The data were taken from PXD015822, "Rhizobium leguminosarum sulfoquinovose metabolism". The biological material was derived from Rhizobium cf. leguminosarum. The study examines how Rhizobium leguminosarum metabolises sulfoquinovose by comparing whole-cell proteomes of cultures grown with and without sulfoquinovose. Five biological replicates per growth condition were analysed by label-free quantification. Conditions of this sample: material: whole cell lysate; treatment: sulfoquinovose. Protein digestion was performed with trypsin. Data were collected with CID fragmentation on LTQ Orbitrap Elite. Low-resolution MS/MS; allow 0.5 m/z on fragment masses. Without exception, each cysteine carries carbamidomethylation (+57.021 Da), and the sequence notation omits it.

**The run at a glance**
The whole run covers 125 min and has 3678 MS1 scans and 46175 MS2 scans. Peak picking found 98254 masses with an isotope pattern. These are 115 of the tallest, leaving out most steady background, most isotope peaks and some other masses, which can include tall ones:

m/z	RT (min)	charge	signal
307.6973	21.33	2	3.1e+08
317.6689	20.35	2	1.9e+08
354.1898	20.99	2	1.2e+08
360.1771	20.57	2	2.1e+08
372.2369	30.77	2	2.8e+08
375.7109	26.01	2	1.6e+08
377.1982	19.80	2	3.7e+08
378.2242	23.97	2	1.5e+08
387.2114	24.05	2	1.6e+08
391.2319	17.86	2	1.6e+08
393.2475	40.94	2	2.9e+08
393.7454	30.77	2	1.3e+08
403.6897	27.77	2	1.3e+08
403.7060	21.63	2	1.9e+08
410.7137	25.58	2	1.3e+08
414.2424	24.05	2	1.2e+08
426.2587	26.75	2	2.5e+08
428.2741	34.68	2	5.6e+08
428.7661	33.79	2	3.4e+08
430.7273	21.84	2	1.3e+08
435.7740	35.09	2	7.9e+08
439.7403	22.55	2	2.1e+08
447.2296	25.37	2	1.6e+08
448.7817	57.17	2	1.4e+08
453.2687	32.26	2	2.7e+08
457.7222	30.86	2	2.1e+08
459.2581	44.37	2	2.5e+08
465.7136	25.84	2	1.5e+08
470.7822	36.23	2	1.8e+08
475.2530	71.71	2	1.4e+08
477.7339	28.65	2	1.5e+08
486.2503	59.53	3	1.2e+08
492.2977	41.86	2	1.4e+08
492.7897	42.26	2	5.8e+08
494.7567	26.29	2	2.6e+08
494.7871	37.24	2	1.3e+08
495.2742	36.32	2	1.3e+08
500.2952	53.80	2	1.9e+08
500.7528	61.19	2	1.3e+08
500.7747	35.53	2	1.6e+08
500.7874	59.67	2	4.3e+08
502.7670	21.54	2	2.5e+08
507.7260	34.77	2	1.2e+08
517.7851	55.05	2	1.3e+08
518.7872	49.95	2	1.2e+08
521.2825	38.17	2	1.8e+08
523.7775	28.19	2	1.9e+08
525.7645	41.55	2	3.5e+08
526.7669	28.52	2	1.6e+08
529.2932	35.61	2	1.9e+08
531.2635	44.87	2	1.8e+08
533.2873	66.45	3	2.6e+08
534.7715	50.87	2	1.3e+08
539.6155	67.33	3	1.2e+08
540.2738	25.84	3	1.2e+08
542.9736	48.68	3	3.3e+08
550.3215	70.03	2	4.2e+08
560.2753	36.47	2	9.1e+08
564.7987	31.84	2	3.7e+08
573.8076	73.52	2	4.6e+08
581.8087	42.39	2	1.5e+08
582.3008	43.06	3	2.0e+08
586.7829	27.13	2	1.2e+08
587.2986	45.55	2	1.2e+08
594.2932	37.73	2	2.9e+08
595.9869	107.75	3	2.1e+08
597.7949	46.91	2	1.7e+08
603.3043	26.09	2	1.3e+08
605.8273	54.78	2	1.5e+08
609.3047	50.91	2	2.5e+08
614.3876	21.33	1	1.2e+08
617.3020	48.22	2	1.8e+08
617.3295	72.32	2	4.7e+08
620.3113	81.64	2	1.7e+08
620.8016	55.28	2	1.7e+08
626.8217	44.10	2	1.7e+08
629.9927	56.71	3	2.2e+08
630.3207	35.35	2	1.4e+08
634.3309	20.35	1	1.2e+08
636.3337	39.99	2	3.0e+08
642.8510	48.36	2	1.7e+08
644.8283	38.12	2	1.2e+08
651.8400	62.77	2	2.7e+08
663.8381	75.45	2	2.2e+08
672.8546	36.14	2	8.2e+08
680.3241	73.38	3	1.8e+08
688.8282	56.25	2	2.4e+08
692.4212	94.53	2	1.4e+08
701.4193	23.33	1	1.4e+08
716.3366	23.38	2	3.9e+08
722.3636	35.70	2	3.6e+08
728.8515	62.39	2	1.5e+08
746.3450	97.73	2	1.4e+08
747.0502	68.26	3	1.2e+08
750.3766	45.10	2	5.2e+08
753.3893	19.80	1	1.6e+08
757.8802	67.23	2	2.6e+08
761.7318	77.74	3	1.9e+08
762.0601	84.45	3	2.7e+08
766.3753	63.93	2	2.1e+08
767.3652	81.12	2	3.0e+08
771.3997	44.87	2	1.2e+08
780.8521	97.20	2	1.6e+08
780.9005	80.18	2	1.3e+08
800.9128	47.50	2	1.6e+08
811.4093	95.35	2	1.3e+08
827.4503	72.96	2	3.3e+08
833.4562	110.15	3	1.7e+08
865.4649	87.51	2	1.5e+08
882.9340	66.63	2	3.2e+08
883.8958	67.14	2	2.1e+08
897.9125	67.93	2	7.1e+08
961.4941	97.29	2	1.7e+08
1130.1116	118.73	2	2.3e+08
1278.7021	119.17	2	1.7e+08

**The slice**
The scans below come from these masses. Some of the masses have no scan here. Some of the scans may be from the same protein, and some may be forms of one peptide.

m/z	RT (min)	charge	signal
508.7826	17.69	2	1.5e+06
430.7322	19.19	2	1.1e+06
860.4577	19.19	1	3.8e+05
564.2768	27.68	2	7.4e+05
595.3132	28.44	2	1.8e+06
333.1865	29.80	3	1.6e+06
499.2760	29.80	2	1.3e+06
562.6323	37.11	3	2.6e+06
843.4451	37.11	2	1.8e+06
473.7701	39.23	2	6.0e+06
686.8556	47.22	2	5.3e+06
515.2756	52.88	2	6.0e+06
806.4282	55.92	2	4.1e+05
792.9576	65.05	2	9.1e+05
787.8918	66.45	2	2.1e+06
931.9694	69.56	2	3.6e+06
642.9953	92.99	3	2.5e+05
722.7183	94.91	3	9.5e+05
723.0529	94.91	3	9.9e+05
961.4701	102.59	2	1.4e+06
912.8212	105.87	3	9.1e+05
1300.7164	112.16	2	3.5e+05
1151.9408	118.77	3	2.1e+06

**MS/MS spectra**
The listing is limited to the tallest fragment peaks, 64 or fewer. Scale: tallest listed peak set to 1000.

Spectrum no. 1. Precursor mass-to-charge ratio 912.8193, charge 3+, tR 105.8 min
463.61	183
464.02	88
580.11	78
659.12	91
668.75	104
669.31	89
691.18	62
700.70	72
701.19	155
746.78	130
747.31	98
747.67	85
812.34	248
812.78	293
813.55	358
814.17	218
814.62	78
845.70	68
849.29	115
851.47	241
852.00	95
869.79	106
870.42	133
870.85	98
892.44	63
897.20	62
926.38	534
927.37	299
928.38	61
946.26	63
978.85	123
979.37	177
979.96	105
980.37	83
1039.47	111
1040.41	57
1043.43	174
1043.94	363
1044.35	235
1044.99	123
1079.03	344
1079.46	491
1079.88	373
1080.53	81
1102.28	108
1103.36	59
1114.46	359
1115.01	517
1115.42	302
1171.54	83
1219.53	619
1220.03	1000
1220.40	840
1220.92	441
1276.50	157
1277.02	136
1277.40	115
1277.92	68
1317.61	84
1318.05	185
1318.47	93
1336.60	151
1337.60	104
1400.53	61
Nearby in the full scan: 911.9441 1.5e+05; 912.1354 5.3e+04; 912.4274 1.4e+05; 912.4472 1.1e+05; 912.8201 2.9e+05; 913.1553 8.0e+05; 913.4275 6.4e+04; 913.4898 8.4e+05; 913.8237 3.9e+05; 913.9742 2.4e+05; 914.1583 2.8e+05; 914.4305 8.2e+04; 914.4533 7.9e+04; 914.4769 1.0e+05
Explained peaks: 464.02: y9(2+); 668.75: y13(2+); 701.19: b13(2+); 746.78: y14(2+); 812.78: y15(2+); 813.55: y23(3+); 849.29: b16(2+); 870.42: y16(2+); 897.20: b17-18(2+); 926.38: y9; 927.37: y9 iso1; 979.37: y18(2+); 1039.47: y10 or b20(2+); 1043.94: y19(2+); 1079.46: y20(2+); 1115.01: y21(2+); 1171.54: y22(2+); 1220.03: y23(2+); 1276.50: y24(2+); 1336.60: y13; 1337.60: y13 iso1; 1400.53: b13
Sequence: LANPIAAEMSDMRPSLLPGLLTAAQR (confidence 0.99)

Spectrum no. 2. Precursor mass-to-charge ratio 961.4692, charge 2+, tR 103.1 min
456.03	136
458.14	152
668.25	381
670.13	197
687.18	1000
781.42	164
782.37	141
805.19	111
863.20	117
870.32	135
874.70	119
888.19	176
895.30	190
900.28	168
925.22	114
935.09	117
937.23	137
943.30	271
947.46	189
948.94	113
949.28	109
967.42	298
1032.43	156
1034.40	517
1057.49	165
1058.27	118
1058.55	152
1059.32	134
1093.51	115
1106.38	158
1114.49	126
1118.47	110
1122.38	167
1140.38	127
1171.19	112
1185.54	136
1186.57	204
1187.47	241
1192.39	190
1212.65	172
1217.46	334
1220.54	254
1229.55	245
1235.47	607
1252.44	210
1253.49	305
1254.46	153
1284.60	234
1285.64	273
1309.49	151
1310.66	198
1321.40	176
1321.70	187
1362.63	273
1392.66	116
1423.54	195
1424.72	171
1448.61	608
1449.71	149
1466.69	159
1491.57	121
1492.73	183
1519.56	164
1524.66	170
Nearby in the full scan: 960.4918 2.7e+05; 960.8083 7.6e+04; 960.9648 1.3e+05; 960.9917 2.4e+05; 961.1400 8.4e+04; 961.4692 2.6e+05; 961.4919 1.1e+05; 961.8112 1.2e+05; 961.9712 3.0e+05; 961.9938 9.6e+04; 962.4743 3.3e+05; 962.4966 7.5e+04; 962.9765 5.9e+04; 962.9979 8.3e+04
Explained peaks: 687.18: y6; 870.32: b8-18; 888.19: b8; 947.46: y8; 1034.40: y9; 1122.38: b10; 1217.46: b11-18; 1220.54: y10; 1235.47: b11; 1321.70: y11; 1491.57: y13
Sequence: GMLEAVTWSFIPEDQAK (confidence 0.90)

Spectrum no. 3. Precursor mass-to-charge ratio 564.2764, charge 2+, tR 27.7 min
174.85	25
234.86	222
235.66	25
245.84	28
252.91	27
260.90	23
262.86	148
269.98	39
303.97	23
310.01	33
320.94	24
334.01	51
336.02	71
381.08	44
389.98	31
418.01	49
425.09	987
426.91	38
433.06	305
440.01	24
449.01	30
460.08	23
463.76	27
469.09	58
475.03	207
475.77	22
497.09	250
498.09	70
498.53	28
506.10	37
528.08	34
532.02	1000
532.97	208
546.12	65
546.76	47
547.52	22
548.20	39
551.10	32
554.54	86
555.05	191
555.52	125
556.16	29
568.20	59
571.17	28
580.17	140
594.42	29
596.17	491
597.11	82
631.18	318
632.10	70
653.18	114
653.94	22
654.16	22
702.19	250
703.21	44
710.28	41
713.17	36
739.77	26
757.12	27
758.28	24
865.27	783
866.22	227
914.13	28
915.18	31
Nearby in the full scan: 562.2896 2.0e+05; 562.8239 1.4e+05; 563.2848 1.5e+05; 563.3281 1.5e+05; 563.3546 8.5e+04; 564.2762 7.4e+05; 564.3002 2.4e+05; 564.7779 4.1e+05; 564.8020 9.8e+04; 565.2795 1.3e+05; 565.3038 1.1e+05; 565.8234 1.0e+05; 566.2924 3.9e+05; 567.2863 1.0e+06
Explained peaks: 234.86: a2; 262.86: b2; 303.97: y2; 418.01: y3; 433.06: y8(2+); 469.09: a4; 475.03: y4; 497.09: b4; 498.09: b4 iso1; 532.02: y5; 532.97: y5 iso1; 555.05: p-18(2+); 568.20: a5; 596.17: b5; 597.11: b5 iso1; 631.18: y6; 632.10: y6 iso1; 653.18: b6; 702.19: y7; 703.21: y7 iso1; 710.28: b7; 865.27: y8; 866.22: y8 iso1
Sequence: YVYAVGGNER (confidence 0.99)

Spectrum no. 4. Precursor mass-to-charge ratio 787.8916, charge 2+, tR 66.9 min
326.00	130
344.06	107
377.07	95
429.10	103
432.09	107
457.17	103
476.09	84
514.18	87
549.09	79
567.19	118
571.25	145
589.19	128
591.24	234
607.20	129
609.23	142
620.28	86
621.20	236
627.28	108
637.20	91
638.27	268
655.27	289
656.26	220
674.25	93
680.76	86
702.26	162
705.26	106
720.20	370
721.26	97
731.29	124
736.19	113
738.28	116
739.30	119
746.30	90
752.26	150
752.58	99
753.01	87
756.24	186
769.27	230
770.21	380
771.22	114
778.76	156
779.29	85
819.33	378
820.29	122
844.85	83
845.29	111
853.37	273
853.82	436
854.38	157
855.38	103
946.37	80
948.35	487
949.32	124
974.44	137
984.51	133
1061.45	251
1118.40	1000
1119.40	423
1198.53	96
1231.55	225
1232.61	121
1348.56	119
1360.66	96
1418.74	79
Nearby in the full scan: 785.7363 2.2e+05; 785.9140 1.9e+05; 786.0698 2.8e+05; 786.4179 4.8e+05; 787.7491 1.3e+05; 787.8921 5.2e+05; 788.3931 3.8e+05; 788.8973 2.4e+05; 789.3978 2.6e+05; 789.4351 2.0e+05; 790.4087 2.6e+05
Explained peaks: 344.06: b3; 377.07: y3; 457.17: b4; 476.09: y4; 514.18: b5; 591.24: y5; 609.23: b6-18; 627.28: b6; 680.76: y12(2+); 702.26: y6-18; 720.20: y6; 721.26: y6 iso1; 731.29: y13(2+); 738.28: b7-18; 756.24: b7; 778.76: p-18(2+); 819.33: y7; 820.29: y7 iso1; 948.35: y8; 949.32: y8 iso1; 984.51: b9; 1061.45: y9; 1118.40: y10; 1119.40: y10 iso1; 1198.53: b11; 1231.55: y11; 1232.61: y11 iso1; 1360.66: y12
Sequence: LTEIGLEVEDVDDK (confidence 0.99)

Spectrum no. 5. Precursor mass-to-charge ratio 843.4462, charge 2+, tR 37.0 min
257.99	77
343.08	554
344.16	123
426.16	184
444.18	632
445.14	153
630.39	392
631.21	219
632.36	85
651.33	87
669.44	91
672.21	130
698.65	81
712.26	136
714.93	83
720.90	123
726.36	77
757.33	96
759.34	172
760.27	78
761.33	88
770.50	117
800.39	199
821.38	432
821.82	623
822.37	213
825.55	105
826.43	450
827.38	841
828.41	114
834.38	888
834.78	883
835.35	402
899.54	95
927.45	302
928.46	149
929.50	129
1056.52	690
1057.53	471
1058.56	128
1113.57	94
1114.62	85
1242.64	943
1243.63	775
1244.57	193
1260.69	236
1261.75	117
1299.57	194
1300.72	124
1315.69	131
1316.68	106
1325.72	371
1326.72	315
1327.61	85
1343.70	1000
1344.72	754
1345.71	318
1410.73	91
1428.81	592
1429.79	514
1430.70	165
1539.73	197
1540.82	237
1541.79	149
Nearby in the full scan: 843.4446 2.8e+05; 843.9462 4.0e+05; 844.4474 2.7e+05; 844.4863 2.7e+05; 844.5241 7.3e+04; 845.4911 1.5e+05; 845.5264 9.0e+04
Explained peaks: 257.99: b2; 343.08: y3; 426.16: b4; 444.18: y4; 445.14: y4 iso1; 630.39: y6; 714.93: y14(2+); 720.90: b14(2+); 757.33: b7; 759.34: y7; 760.27: y7 iso1; 770.50: b15(2+); 834.38: p-18(2+); 899.54: a9; 927.45: b9; 928.46: b9 iso1; 929.50: y9; 1056.52: b10; 1057.53: b10 iso1; 1113.57: b11; 1242.64: b12; 1243.63: b12 iso1; 1260.69: y12; 1261.75: y12 iso1; 1315.69: a13; 1325.72: b13-18; 1326.72: b13-18 iso1; 1343.70: b13; 1344.72: b13 iso1; 1410.73: y14-18; 1428.81: y14; 1429.79: y14 iso1; 1539.73: b15
Sequence: TRPAPSFAVEGETPVK (confidence 0.99)

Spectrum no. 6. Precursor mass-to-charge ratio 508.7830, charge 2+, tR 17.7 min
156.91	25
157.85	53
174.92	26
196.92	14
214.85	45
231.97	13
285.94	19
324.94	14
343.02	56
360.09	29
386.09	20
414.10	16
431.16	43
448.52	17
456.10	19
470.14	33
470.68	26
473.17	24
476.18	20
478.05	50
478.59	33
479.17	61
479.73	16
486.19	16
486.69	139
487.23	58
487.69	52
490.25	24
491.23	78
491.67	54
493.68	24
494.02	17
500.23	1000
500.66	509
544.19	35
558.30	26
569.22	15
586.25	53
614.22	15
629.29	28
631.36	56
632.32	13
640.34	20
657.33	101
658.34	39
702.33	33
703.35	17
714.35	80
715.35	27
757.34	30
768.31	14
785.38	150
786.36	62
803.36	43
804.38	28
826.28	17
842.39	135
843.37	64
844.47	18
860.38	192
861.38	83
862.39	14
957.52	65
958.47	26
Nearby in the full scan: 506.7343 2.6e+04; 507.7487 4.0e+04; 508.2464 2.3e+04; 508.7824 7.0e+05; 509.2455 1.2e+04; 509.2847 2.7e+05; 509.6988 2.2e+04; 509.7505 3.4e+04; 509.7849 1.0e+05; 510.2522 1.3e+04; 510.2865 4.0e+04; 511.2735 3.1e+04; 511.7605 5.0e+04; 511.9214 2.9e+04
Explained peaks: 174.92: y1; 360.09: y4; 431.16: y5; 473.17: b5; 500.66: p-17(2+); 544.19: y6; 558.30: a6; 586.25: b6; 629.29: a7; 631.36: y7; 632.32: y7 iso1; 640.34: b7-17; 657.33: b7; 658.34: b7 iso1; 702.33: y8; 703.35: y8 iso1; 714.35: b8; 715.35: b8 iso1; 757.34: a9; 785.38: b9; 803.36: y9; 804.38: y9 iso1; 842.39: b10; 860.38: y10; 861.38: y10 iso1
Sequence: RGTASLAGAGR (confidence 0.99)

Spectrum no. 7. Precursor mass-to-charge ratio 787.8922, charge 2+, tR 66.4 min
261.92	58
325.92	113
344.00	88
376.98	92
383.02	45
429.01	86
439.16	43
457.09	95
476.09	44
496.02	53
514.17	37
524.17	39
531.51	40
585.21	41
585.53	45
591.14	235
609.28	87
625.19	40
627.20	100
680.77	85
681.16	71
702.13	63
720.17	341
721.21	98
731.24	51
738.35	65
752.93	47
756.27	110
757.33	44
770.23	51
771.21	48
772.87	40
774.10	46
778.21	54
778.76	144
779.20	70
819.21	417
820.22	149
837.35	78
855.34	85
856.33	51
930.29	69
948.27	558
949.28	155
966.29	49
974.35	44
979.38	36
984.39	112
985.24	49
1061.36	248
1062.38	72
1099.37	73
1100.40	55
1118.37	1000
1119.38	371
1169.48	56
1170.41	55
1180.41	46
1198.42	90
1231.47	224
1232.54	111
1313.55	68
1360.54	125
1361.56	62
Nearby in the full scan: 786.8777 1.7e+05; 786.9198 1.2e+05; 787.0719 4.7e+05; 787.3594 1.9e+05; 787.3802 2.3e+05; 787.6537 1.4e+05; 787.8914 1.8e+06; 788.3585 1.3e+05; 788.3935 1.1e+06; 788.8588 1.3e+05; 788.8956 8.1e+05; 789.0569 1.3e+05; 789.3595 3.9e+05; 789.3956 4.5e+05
Same precursor as scan 4. Shared peaks include scan 4's y7, y8, y9, y10, y11, y12, y12(2+) and y13(2+).
Explained peaks: 261.92: y2; 325.92: b3-18; 344.00: b3; 376.98: y3; 439.16: b4-18; 457.09: b4; 476.09: y4; 514.17: b5; 591.14: y5; 609.28: b6-18; 627.20: b6; 680.77: y12(2+); 702.13: y6-18; 720.17: y6; 721.21: y6 iso1; 731.24: y13(2+); 738.35: b7-18; 756.27: b7; 757.33: b7 iso1; 778.76: p-18(2+); 819.21: y7; 820.22: y7 iso1; 837.35: b8-18; 855.34: b8; 856.33: b8 iso1; 930.29: y8-18; 948.27: y8; 949.28: y8 iso1; 966.29: b9-18; 984.39: b9; 985.24: b9 iso1; 1061.36: y9; 1062.38: y9 iso1; 1099.37: b10; 1118.37: y10; 1119.38: y10 iso1; 1180.41: b11-18; 1198.42: b11; 1231.47: y11; 1232.54: y11 iso1; 1313.55: b12; 1360.54: y12; 1361.56: y12 iso1
Sequence: LTEIGLEVEDVDDK (confidence 0.99)

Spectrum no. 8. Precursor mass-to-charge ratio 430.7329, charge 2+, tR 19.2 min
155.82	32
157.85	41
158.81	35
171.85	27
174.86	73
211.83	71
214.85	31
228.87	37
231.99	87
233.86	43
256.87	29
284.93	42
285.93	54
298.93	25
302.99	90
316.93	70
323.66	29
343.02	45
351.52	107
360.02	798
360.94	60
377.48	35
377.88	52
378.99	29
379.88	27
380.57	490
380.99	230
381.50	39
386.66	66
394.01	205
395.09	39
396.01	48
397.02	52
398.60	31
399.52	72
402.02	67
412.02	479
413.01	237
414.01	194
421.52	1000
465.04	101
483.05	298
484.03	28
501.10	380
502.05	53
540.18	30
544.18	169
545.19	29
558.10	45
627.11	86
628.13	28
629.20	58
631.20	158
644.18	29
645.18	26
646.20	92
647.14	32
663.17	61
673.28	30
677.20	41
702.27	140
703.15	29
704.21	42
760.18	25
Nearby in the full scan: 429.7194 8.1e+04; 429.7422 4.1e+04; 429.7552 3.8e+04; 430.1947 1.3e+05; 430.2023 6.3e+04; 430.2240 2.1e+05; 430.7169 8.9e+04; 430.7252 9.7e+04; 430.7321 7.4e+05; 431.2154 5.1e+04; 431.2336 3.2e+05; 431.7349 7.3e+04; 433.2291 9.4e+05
Relative to scan 6, this peptide measures about 156.10 Da lighter. The peaks in common include scan 6's y4, y6, y7 and y8. Shifted by that mass: scan 6's b5 to 316.93 (b4 here), b7 to 501.10 (b6 here), b8 to 558.10 (b7 here), b9 to 629.20 (b8 here).
Explained peaks: 231.99: y2; 298.93: b4-18; 302.99: y3; 316.93: b4; 351.52: y8(2+); 360.02: y4; 360.94: y4 iso1; 412.02: b5-18; 421.52: p-18(2+); 483.05: b6-18; 484.03: b6-18 iso1; 501.10: b6; 502.05: b6 iso1; 540.18: b7-18; 544.18: y6; 545.19: y6 iso1; 558.10: b7; 629.20: b8; 631.20: y7; 702.27: y8; 703.15: y8 iso1
Sequence: GTASLAGAGR (confidence 0.99)

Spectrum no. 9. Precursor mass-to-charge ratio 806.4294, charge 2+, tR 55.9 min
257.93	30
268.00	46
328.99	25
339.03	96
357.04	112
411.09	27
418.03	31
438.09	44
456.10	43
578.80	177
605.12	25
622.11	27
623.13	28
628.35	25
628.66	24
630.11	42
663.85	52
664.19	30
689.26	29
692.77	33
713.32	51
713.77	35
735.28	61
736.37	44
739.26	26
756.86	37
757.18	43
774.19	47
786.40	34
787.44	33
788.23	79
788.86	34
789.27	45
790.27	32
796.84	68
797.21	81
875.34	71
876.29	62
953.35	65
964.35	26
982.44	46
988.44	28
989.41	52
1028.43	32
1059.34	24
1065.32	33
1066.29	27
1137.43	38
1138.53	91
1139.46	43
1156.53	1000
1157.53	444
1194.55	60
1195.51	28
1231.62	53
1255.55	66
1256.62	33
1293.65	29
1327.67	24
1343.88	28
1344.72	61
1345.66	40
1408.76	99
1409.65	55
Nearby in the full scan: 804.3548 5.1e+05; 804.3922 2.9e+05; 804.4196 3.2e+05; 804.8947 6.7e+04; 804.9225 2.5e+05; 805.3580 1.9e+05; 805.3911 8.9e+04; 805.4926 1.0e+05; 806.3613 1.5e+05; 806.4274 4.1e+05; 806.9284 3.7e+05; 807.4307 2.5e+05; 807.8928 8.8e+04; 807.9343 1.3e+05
Explained peaks: 268.00: b3-18; 339.03: b4-18; 357.04: b4; 418.03: y4; 578.80: y10(2+); 628.35: y11(2+); 630.11: y6; 663.85: y12(2+); 713.32: y13(2+); 756.86: y14(2+); 786.40: y7; 797.21: p-18(2+); 982.44: b9; 1138.53: y10-18; 1156.53: y10; 1157.53: y10 iso1; 1194.55: b11; 1195.51: b11 iso1; 1255.55: y11; 1256.62: y11 iso1; 1293.65: b12; 1408.76: b13; 1409.65: b13 iso1
Sequence: VSVAVPSWRPDVDGK (confidence 0.99)

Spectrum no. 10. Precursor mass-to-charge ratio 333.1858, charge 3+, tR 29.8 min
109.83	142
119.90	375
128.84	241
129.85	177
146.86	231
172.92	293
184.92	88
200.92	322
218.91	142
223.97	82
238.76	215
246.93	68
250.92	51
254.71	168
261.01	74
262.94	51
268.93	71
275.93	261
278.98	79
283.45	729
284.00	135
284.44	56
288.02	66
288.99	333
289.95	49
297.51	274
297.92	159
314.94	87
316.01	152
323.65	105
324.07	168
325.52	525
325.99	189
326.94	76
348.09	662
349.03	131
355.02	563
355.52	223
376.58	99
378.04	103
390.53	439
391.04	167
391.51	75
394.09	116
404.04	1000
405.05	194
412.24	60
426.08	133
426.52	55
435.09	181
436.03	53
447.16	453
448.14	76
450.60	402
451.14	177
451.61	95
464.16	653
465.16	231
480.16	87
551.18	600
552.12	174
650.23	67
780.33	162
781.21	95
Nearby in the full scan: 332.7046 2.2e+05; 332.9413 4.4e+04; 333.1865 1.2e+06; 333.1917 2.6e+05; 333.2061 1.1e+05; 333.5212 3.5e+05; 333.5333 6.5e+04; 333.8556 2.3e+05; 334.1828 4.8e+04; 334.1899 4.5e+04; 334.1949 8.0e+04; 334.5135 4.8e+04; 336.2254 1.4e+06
Explained peaks: 119.90: immonium F; 146.86: y1; 223.97: b4(2+); 275.93: y5(2+); 288.99: y3; 297.51: b5(2+); 325.52: y6(2+); 348.09: b3; 355.02: b6(2+); 390.53: b7(2+); 394.09: y7(2+); 404.04: y4; 405.05: y4 iso1; 426.08: b8(2+); 447.16: b4; 448.14: b4 iso1; 450.60: y8(2+); 551.18: y5; 552.12: y5 iso1; 650.23: y6; 780.33: b7; 781.21: b7 iso1
Sequence: PIHVFDAAK (confidence 0.99)

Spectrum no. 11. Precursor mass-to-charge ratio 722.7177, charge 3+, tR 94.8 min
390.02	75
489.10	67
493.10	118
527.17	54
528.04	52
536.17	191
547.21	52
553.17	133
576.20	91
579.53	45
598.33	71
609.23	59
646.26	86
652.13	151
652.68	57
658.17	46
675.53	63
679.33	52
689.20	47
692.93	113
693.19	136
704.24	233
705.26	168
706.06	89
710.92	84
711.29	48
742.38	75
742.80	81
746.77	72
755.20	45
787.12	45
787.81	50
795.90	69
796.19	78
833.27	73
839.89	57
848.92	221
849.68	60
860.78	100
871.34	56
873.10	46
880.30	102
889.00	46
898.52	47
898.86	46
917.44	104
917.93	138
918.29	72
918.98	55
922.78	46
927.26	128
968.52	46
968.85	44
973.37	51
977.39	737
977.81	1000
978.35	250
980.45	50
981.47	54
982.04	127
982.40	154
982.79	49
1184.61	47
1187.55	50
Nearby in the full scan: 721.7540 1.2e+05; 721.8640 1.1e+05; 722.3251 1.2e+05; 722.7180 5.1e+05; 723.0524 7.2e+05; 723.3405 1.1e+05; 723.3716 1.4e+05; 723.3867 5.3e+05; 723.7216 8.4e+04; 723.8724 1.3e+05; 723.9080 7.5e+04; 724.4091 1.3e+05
Explained peaks: 576.20: y6; 598.33: b6; 704.24: y8; 795.90: b15(2+); 833.27: y9; 889.00: b17(2+); 917.93: b18(2+); 980.45: y10; 982.40: b19(2+)
Sequence: KLVTGVNVFDIFEGASVGEGK (confidence 0.90)

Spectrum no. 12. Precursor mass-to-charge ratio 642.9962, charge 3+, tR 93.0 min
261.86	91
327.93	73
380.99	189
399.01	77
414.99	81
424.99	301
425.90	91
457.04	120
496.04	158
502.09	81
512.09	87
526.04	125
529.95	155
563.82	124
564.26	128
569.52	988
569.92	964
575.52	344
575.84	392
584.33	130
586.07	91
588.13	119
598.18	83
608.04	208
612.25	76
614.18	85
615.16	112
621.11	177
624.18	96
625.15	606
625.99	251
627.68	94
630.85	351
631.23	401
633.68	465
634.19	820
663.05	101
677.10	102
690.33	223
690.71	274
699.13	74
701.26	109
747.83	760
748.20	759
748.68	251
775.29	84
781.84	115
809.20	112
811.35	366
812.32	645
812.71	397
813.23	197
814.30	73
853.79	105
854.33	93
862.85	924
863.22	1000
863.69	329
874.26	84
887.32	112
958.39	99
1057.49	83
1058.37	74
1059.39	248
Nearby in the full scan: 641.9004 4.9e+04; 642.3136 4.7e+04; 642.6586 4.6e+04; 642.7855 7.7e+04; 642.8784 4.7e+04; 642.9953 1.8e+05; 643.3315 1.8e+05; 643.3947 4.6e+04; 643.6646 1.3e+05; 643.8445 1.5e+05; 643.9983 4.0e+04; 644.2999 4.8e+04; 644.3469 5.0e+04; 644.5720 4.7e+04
Explained peaks: 399.01: y3; 584.33: y10(2+); 614.18: y16(3+); 634.19: y11(2+); 690.71: y12(2+); 747.83: y13(2+); 812.32: y14(2+); 863.22: y15(2+)
Sequence: SDTEDLVQETLLALHSR (confidence 0.99)

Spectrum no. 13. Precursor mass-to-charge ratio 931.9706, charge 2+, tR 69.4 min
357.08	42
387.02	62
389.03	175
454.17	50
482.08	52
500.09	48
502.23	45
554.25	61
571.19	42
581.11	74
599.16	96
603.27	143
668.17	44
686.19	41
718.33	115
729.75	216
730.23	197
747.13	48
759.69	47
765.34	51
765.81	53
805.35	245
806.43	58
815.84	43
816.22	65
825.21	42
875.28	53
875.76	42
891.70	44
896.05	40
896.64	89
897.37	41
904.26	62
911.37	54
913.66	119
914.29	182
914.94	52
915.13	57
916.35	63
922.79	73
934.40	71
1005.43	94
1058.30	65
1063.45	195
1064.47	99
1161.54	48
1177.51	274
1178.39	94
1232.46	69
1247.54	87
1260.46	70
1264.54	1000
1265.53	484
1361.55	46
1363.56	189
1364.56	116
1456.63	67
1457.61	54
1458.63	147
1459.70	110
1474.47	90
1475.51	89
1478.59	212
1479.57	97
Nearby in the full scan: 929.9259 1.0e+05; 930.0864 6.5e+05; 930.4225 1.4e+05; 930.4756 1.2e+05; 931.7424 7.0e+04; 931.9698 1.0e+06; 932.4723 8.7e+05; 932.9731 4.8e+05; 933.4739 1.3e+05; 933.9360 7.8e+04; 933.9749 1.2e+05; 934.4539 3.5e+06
Explained peaks: 357.08: a4; 389.03: y3; 482.08: b5-18; 500.09: b5; 502.23: y4; 571.19: a6; 599.16: b6; 603.27: y5; 668.17: b7-18; 686.19: b7; 718.33: y6; 805.35: y7; 806.43: y7 iso1; 875.28: y16(2+); 911.37: b9-18; 916.35: y8-18; 934.40: y8; 1058.30: b10; 1063.45: y9; 1064.47: y9 iso1; 1177.51: y10; 1178.39: y10 iso1; 1232.46: a12; 1247.54: y11-17; 1260.46: b12; 1264.54: y11; 1265.53: y11 iso1; 1361.55: b13; 1363.56: y12; 1364.56: y12 iso1; 1456.63: b14-18; 1474.47: b14; 1475.51: b14 iso1; 1478.59: y13; 1479.57: y13 iso1
Sequence: LTGLDVSNEESDTILTR (confidence 0.99)

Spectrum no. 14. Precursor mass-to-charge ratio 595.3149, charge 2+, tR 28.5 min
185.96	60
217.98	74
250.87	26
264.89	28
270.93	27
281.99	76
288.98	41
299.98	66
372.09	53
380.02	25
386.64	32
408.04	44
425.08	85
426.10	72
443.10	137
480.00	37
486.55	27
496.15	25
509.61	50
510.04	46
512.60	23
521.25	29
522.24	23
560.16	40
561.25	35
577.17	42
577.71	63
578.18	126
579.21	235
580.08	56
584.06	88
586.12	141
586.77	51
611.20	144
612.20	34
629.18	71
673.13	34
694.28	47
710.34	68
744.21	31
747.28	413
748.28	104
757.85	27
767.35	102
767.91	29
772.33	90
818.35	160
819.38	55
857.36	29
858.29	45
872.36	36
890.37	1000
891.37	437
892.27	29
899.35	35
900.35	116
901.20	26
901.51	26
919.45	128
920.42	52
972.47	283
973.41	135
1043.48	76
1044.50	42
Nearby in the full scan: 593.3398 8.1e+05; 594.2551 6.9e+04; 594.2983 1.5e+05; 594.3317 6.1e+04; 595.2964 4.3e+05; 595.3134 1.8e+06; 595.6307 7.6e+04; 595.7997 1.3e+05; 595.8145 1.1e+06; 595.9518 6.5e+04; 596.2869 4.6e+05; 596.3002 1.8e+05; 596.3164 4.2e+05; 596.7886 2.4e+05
Explained peaks: 217.98: y2; 281.99: b4-18; 299.98: b4; 380.02: b5-17; 496.15: b6; 579.21: y5; 580.08: y5 iso1; 586.12: p-18(2+); 611.20: b7; 612.20: b7 iso1; 694.28: y6; 710.34: b8; 857.36: b9; 872.36: y8-18; 890.37: y8; 891.37: y8 iso1; 972.47: b10; 973.41: b10 iso1; 1043.48: b11; 1044.50: b11 iso1
Sequence: GGGKPVDVFDAK (confidence 0.99)

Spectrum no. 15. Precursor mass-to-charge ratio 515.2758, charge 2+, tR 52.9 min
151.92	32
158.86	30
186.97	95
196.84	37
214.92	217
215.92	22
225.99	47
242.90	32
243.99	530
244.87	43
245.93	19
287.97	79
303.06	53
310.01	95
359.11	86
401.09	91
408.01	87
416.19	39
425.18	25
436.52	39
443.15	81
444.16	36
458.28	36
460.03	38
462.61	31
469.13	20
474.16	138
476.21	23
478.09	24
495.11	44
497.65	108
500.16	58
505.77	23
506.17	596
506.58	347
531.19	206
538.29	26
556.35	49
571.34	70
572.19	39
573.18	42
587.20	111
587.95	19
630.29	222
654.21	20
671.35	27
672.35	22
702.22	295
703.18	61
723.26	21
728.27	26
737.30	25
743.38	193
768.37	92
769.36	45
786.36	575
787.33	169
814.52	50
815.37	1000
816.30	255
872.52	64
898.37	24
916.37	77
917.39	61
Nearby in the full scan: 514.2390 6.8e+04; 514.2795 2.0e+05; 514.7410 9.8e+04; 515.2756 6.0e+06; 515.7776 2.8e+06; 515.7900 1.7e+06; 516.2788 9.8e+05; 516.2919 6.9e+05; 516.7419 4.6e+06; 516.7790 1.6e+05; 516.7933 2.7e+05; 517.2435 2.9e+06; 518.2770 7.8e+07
Explained peaks: 186.97: a2; 214.92: b2; 225.99: y2-18; 243.99: y2; 310.01: b3-18; 359.11: y3; 408.01: y7(2+); 425.18: b4-18; 443.15: b4; 474.16: y4; 506.17: p-18(2+); 538.29: b5-18; 556.35: b5; 587.20: y5; 671.35: b6; 702.22: y6; 703.18: y6 iso1; 768.37: b7-18; 769.36: b7-18 iso1; 786.36: b7; 787.33: b7 iso1; 815.37: y7; 816.30: y7 iso1; 898.37: y8-18; 916.37: y8
Sequence: LTLDLDDPK (confidence 0.99)

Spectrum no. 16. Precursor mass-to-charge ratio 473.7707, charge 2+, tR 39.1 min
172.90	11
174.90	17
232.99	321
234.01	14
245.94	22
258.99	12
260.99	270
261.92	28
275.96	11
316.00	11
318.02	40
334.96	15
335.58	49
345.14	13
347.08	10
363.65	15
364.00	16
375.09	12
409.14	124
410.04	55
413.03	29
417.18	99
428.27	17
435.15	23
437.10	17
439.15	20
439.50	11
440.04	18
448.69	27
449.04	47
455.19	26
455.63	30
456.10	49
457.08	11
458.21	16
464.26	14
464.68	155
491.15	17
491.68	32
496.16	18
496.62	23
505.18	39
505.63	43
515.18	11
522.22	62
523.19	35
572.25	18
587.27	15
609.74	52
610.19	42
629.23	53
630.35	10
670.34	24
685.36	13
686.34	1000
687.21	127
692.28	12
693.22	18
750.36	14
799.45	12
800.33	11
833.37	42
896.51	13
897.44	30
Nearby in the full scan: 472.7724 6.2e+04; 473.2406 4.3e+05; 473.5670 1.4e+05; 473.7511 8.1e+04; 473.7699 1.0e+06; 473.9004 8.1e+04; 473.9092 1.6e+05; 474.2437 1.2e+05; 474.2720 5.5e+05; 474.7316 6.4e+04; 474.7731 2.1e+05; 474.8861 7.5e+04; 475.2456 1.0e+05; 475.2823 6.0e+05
Explained peaks: 232.99: a2; 260.99: b2; 318.02: b3; 417.18: y9(2+); 464.68: p-18(2+); 629.23: y7; 630.35: y7 iso1; 686.34: y8; 833.37: y9
Sequence: LFGGGSPALK (confidence 0.99)

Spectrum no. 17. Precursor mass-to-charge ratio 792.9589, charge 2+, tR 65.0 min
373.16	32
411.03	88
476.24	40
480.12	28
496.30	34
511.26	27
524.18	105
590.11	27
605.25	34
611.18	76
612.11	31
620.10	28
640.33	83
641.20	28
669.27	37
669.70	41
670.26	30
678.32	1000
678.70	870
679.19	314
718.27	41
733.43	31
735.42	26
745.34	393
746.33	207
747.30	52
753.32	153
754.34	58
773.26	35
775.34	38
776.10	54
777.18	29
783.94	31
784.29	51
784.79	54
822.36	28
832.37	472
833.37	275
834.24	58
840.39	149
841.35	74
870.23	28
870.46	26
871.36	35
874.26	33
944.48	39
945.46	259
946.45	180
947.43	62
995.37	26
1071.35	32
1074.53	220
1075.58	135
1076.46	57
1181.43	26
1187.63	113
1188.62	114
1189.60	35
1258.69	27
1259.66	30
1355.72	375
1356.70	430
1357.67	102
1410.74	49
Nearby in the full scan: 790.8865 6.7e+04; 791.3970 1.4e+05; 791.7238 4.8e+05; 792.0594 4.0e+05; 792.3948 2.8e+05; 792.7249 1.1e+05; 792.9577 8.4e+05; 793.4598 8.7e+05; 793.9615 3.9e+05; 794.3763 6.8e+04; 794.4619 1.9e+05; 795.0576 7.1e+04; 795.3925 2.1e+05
Explained peaks: 373.16: y3; 511.26: b5; 640.33: b6; 641.20: b6 iso1; 678.32: y12(2+); 735.42: b7-18; 745.34: y6; 746.33: y6 iso1; 753.32: b7; 754.34: b7 iso1; 783.94: p-18(2+); 822.36: b8-18; 832.37: y7; 833.37: y7 iso1; 840.39: b8; 841.35: b8 iso1; 945.46: y8; 946.45: y8 iso1; 1074.53: y9; 1075.58: y9 iso1; 1187.63: y10; 1258.69: y11; 1355.72: y12; 1410.74: b13
Sequence: TKPALELSPFQVVR (confidence 0.99)

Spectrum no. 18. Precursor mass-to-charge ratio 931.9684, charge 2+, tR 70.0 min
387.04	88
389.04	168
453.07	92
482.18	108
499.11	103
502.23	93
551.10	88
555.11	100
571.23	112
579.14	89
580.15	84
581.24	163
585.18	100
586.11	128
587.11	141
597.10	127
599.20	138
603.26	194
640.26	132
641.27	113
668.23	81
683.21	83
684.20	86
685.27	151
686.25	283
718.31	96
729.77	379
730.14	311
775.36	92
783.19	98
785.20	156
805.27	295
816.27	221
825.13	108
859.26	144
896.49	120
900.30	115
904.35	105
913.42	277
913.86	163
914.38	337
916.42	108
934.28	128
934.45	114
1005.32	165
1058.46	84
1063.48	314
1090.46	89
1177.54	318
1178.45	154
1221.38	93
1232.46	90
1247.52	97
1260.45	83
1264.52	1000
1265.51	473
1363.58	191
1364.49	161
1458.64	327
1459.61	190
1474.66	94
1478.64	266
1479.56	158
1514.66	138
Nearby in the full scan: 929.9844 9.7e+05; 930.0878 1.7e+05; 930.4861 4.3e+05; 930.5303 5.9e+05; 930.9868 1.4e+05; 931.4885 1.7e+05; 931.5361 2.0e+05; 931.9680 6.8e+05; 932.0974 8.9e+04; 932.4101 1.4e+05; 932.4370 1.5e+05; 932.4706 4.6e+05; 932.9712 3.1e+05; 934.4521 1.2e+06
Same precursor as scan 13. Shared peaks include that scan's y6, y7, y8, y9, y10, y11, y12 and y13.
Explained peaks: 389.04: y3; 482.18: b5-18; 502.23: y4; 571.23: a6; 581.24: b6-18; 599.20: b6; 603.26: y5; 668.23: b7-18; 686.25: b7; 718.31: y6; 805.27: y7; 916.42: y8-18; 934.28: y8; 1058.46: b10; 1063.48: y9; 1177.54: y10; 1178.45: y10 iso1; 1232.46: a12; 1247.52: y11-17; 1260.45: b12; 1264.52: y11; 1265.51: y11 iso1; 1363.58: y12; 1364.49: y12 iso1; 1474.66: b14; 1478.64: y13; 1479.56: y13 iso1
Sequence: LTGLDVSNEESDTILTR (confidence 0.99)

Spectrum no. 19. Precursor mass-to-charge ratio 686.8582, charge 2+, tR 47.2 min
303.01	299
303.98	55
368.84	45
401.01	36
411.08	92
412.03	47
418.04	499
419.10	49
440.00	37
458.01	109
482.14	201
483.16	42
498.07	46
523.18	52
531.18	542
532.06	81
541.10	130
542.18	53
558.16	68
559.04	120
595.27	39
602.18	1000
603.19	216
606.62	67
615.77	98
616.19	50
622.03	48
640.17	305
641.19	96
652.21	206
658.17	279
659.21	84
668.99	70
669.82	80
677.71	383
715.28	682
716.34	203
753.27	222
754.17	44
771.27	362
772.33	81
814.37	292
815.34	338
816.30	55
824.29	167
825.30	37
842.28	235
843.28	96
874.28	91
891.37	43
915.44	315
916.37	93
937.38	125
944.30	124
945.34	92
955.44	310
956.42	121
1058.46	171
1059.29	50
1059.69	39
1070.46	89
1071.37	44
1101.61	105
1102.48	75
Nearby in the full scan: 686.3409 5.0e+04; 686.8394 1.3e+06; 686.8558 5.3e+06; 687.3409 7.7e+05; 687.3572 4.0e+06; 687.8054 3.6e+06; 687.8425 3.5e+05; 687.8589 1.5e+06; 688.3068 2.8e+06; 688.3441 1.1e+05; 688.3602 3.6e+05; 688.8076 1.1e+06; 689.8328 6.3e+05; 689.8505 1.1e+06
Explained peaks: 303.01: y2; 401.01: y3-17; 418.04: y3; 419.10: y3 iso1; 440.00: b5-18; 458.01: b5; 531.18: y4; 532.06: y4 iso1; 541.10: b6-18; 542.18: b6-18 iso1; 559.04: b6; 602.18: y5; 603.19: y5 iso1; 615.77: y11(2+); 640.17: b7-18; 641.19: b7-18 iso1; 658.17: b7; 659.21: b7 iso1; 677.71: p-18(2+); 715.28: y6; 716.34: y6 iso1; 753.27: b8-18; 754.17: b8-18 iso1; 771.27: b8; 772.33: b8 iso1; 814.37: y7; 824.29: b9-18; 842.28: b9; 843.28: b9 iso1; 915.44: y8; 916.37: y8 iso1; 937.38: b10-18; 955.44: b10; 956.42: b10 iso1; 1070.46: b11; 1071.37: b11 iso1; 1101.61: y10; 1102.48: y10 iso1
Sequence: AAEGETVLALDQR (confidence 0.99)

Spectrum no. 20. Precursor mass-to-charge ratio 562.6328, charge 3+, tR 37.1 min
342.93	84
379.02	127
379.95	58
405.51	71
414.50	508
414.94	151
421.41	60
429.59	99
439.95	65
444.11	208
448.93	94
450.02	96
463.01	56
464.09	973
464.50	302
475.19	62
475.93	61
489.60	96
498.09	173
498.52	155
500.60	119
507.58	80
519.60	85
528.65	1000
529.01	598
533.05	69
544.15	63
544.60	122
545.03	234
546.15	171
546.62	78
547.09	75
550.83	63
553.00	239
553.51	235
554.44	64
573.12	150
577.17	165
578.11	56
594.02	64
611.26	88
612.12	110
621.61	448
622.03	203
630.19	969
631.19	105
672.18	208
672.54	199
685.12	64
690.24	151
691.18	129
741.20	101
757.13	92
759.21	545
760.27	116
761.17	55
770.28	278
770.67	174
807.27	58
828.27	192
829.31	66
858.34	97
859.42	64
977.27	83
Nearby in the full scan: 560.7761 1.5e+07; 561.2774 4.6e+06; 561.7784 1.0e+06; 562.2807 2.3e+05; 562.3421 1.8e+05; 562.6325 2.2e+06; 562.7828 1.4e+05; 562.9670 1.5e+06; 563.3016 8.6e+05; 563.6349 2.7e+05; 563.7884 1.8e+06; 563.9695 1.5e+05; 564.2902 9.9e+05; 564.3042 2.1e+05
Same neutral mass as scan 5, at another charge and at about the same time. Recurring here: scan 5's b15(2+), y4, y6 and y7.
Explained peaks: 379.02: b7(2+); 414.50: b8(2+); 429.59: y8(2+); 444.11: y4; 464.09: b9(2+); 519.60: b10-18(2+); 528.65: b10(2+); 573.12: y5; 621.61: b12(2+); 630.19: y6; 631.19: y6 iso1; 672.18: b13(2+); 741.20: y7-18; 759.21: y7; 760.27: y7 iso1; 770.28: b15(2+); 828.27: b8; 829.31: b8 iso1; 858.34: y8; 859.42: y8 iso1
Sequence: TRPAPSFAVEGETPVK (confidence 0.99)

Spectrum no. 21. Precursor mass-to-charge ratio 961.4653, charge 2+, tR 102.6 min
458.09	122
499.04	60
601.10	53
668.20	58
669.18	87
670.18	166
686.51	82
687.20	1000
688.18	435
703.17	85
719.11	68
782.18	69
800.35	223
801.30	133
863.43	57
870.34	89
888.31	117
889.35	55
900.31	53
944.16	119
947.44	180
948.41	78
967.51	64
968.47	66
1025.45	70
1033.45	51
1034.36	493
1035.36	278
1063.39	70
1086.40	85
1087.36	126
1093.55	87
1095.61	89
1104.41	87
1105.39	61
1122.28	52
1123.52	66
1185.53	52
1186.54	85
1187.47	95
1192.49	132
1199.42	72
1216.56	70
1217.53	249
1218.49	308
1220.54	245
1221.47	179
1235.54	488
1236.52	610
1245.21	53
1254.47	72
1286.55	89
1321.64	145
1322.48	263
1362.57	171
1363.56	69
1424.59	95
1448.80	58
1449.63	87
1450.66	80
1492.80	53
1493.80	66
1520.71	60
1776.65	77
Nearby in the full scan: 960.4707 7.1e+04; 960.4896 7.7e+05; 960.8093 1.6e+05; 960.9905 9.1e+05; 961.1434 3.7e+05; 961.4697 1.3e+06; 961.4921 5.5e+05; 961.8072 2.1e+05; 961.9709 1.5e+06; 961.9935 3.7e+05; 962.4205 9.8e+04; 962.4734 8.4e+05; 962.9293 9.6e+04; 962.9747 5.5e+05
Same precursor as scan 2. Shared peaks include scan 2's b8, b11, y6, y8, y9, y10 and y11.
Explained peaks: 601.10: b6; 669.18: y6-18; 670.18: y6-17; 687.20: y6; 688.18: y6 iso1; 800.35: y7; 801.30: y7 iso1; 870.34: b8-18; 888.31: b8; 889.35: b8 iso1; 947.44: y8; 948.41: y8 iso1; 1034.36: y9; 1035.36: y9 iso1; 1104.41: b10-18; 1105.39: b10-18 iso1; 1217.53: b11-18; 1220.54: y10; 1221.47: y10 iso1; 1235.54: b11; 1321.64: y11
Sequence: GMLEAVTWSFIPEDQAK (confidence 0.90)

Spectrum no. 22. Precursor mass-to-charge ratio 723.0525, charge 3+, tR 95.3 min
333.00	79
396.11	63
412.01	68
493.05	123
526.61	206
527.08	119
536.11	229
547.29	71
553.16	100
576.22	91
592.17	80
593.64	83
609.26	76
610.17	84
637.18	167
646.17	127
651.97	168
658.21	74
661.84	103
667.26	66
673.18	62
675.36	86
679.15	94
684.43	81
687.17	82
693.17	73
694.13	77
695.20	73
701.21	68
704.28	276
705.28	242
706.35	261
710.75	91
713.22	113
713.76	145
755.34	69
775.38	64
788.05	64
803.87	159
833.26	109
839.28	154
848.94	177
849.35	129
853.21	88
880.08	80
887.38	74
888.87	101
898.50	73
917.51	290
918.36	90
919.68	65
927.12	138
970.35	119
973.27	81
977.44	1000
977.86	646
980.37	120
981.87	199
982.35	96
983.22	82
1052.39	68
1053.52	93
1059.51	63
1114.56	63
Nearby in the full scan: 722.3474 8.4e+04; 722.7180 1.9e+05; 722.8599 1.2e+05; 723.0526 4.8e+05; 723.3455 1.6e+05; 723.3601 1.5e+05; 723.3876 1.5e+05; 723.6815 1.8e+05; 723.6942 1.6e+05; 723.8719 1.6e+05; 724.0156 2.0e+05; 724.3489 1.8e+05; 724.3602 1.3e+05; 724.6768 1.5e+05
Explained peaks: 333.00: y3; 547.29: y11(2+); 576.22: y6; 593.64: b11(2+); 667.26: b12(2+); 687.17: y8-17; 704.28: y8; 833.26: y9; 839.28: b16(2+); 880.08: b17-18(2+); 888.87: b17(2+); 917.51: b18(2+); 980.37: y10; 981.87: b19(2+)
Sequence: KLVTGVNVFDIFEGASVGEGK with an M+1 precursor (confidence 0.85) / KLVTGVNVFDIFEGASLGDGK with an M+1 precursor (confidence 0.05)
Another sequence also explains some of the peaks.

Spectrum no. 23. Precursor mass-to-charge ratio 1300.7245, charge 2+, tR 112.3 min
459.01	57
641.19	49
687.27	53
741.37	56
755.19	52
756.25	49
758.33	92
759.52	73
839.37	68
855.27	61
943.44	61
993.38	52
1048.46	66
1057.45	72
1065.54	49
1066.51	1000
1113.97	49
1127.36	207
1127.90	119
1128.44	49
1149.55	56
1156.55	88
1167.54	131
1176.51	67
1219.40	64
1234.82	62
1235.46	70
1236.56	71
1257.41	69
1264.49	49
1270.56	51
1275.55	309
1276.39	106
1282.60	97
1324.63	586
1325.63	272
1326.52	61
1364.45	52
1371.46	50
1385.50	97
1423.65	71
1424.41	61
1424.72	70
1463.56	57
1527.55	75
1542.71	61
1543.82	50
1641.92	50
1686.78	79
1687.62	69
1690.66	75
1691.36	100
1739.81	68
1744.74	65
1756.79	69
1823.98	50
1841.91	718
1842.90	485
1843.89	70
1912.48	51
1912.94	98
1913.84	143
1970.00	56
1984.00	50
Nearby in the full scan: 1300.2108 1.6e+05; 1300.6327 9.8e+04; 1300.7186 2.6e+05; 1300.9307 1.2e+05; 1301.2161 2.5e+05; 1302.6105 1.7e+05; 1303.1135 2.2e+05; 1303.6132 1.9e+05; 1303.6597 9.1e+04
Explained peaks: 459.01: y4; 687.27: b8; 758.33: b9; 855.27: b10; 1057.45: y10; 1066.51: y21(2+); 1176.51: b13; 1264.49: y26(2+); 1275.55: b14; 1276.39: b14 iso1; 1324.63: y13; 1325.63: y13 iso1; 1423.65: y14; 1542.71: b17; 1543.82: b17 iso1; 1739.81: b19-17; 1744.74: y17; 1756.79: b19; 1823.98: y18-18; 1841.91: y18; 1842.90: y18 iso1; 1912.94: y19; 1913.84: y19 iso1; 1984.00: y20
Sequence: AGLVGAFAAPGTYVPGIDVTLAVGNIR with an M+1 precursor (confidence 0.90)

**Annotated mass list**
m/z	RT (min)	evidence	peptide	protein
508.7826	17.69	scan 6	RGTASLAGAGR	pheT
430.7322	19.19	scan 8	GTASLAGAGR	pheT
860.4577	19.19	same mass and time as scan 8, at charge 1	GTASLAGAGR	pheT
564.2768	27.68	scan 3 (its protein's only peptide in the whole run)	YVYAVGGNER	Ribose transport system permease protein (A0A7W9ZV11) (rests on one peptide)
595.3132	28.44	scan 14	GGGKPVDVFDAK	pheT
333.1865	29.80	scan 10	PIHVFDAAK	pheT
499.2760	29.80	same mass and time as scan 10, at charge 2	PIHVFDAAK	pheT
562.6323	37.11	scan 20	TRPAPSFAVEGETPVK	pheT
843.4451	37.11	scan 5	TRPAPSFAVEGETPVK	pheT
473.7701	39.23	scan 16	LFGGGSPALK	pheT
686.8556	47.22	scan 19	AAEGETVLALDQR	pheT
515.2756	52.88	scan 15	LTLDLDDPK	pheT
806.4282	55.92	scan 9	VSVAVPSWRPDVDGK	pheT
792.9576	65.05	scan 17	TKPALELSPFQVVR	pheT
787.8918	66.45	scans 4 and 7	LTEIGLEVEDVDDK	pheT
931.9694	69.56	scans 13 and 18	LTGLDVSNEESDTILTR	pheT
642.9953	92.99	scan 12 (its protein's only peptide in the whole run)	SDTEDLVQETLLALHSR	RNA polymerase subunit sigma-70 (A0A179BT79) (rests on one peptide)
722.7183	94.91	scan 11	KLVTGVNVFDIFEGASVGEGK	pheT
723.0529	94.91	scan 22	KLVTGVNVFDIFEGASVGEGK with an M+1 precursor	pheT
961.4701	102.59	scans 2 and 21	GMLEAVTWSFIPEDQAK	pheT
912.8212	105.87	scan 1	LANPIAAEMSDMRPSLLPGLLTAAQR	pheT
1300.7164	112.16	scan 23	AGLVGAFAAPGTYVPGIDVTLAVGNIR with an M+1 precursor	a variant or close relative of pheT
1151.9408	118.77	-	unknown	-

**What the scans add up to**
- Scans 1, 2, 4, 5, 6, 7, 8, 9, 10, 11, 13, 14, 15, 16, 17, 18, 19, 20, 21, 22 and 23: 16 peptides of Phenylalanine--tRNA ligase beta subunit (pheT, A0A7Y2W513, Rhizobium laguerreae) or of its close relatives.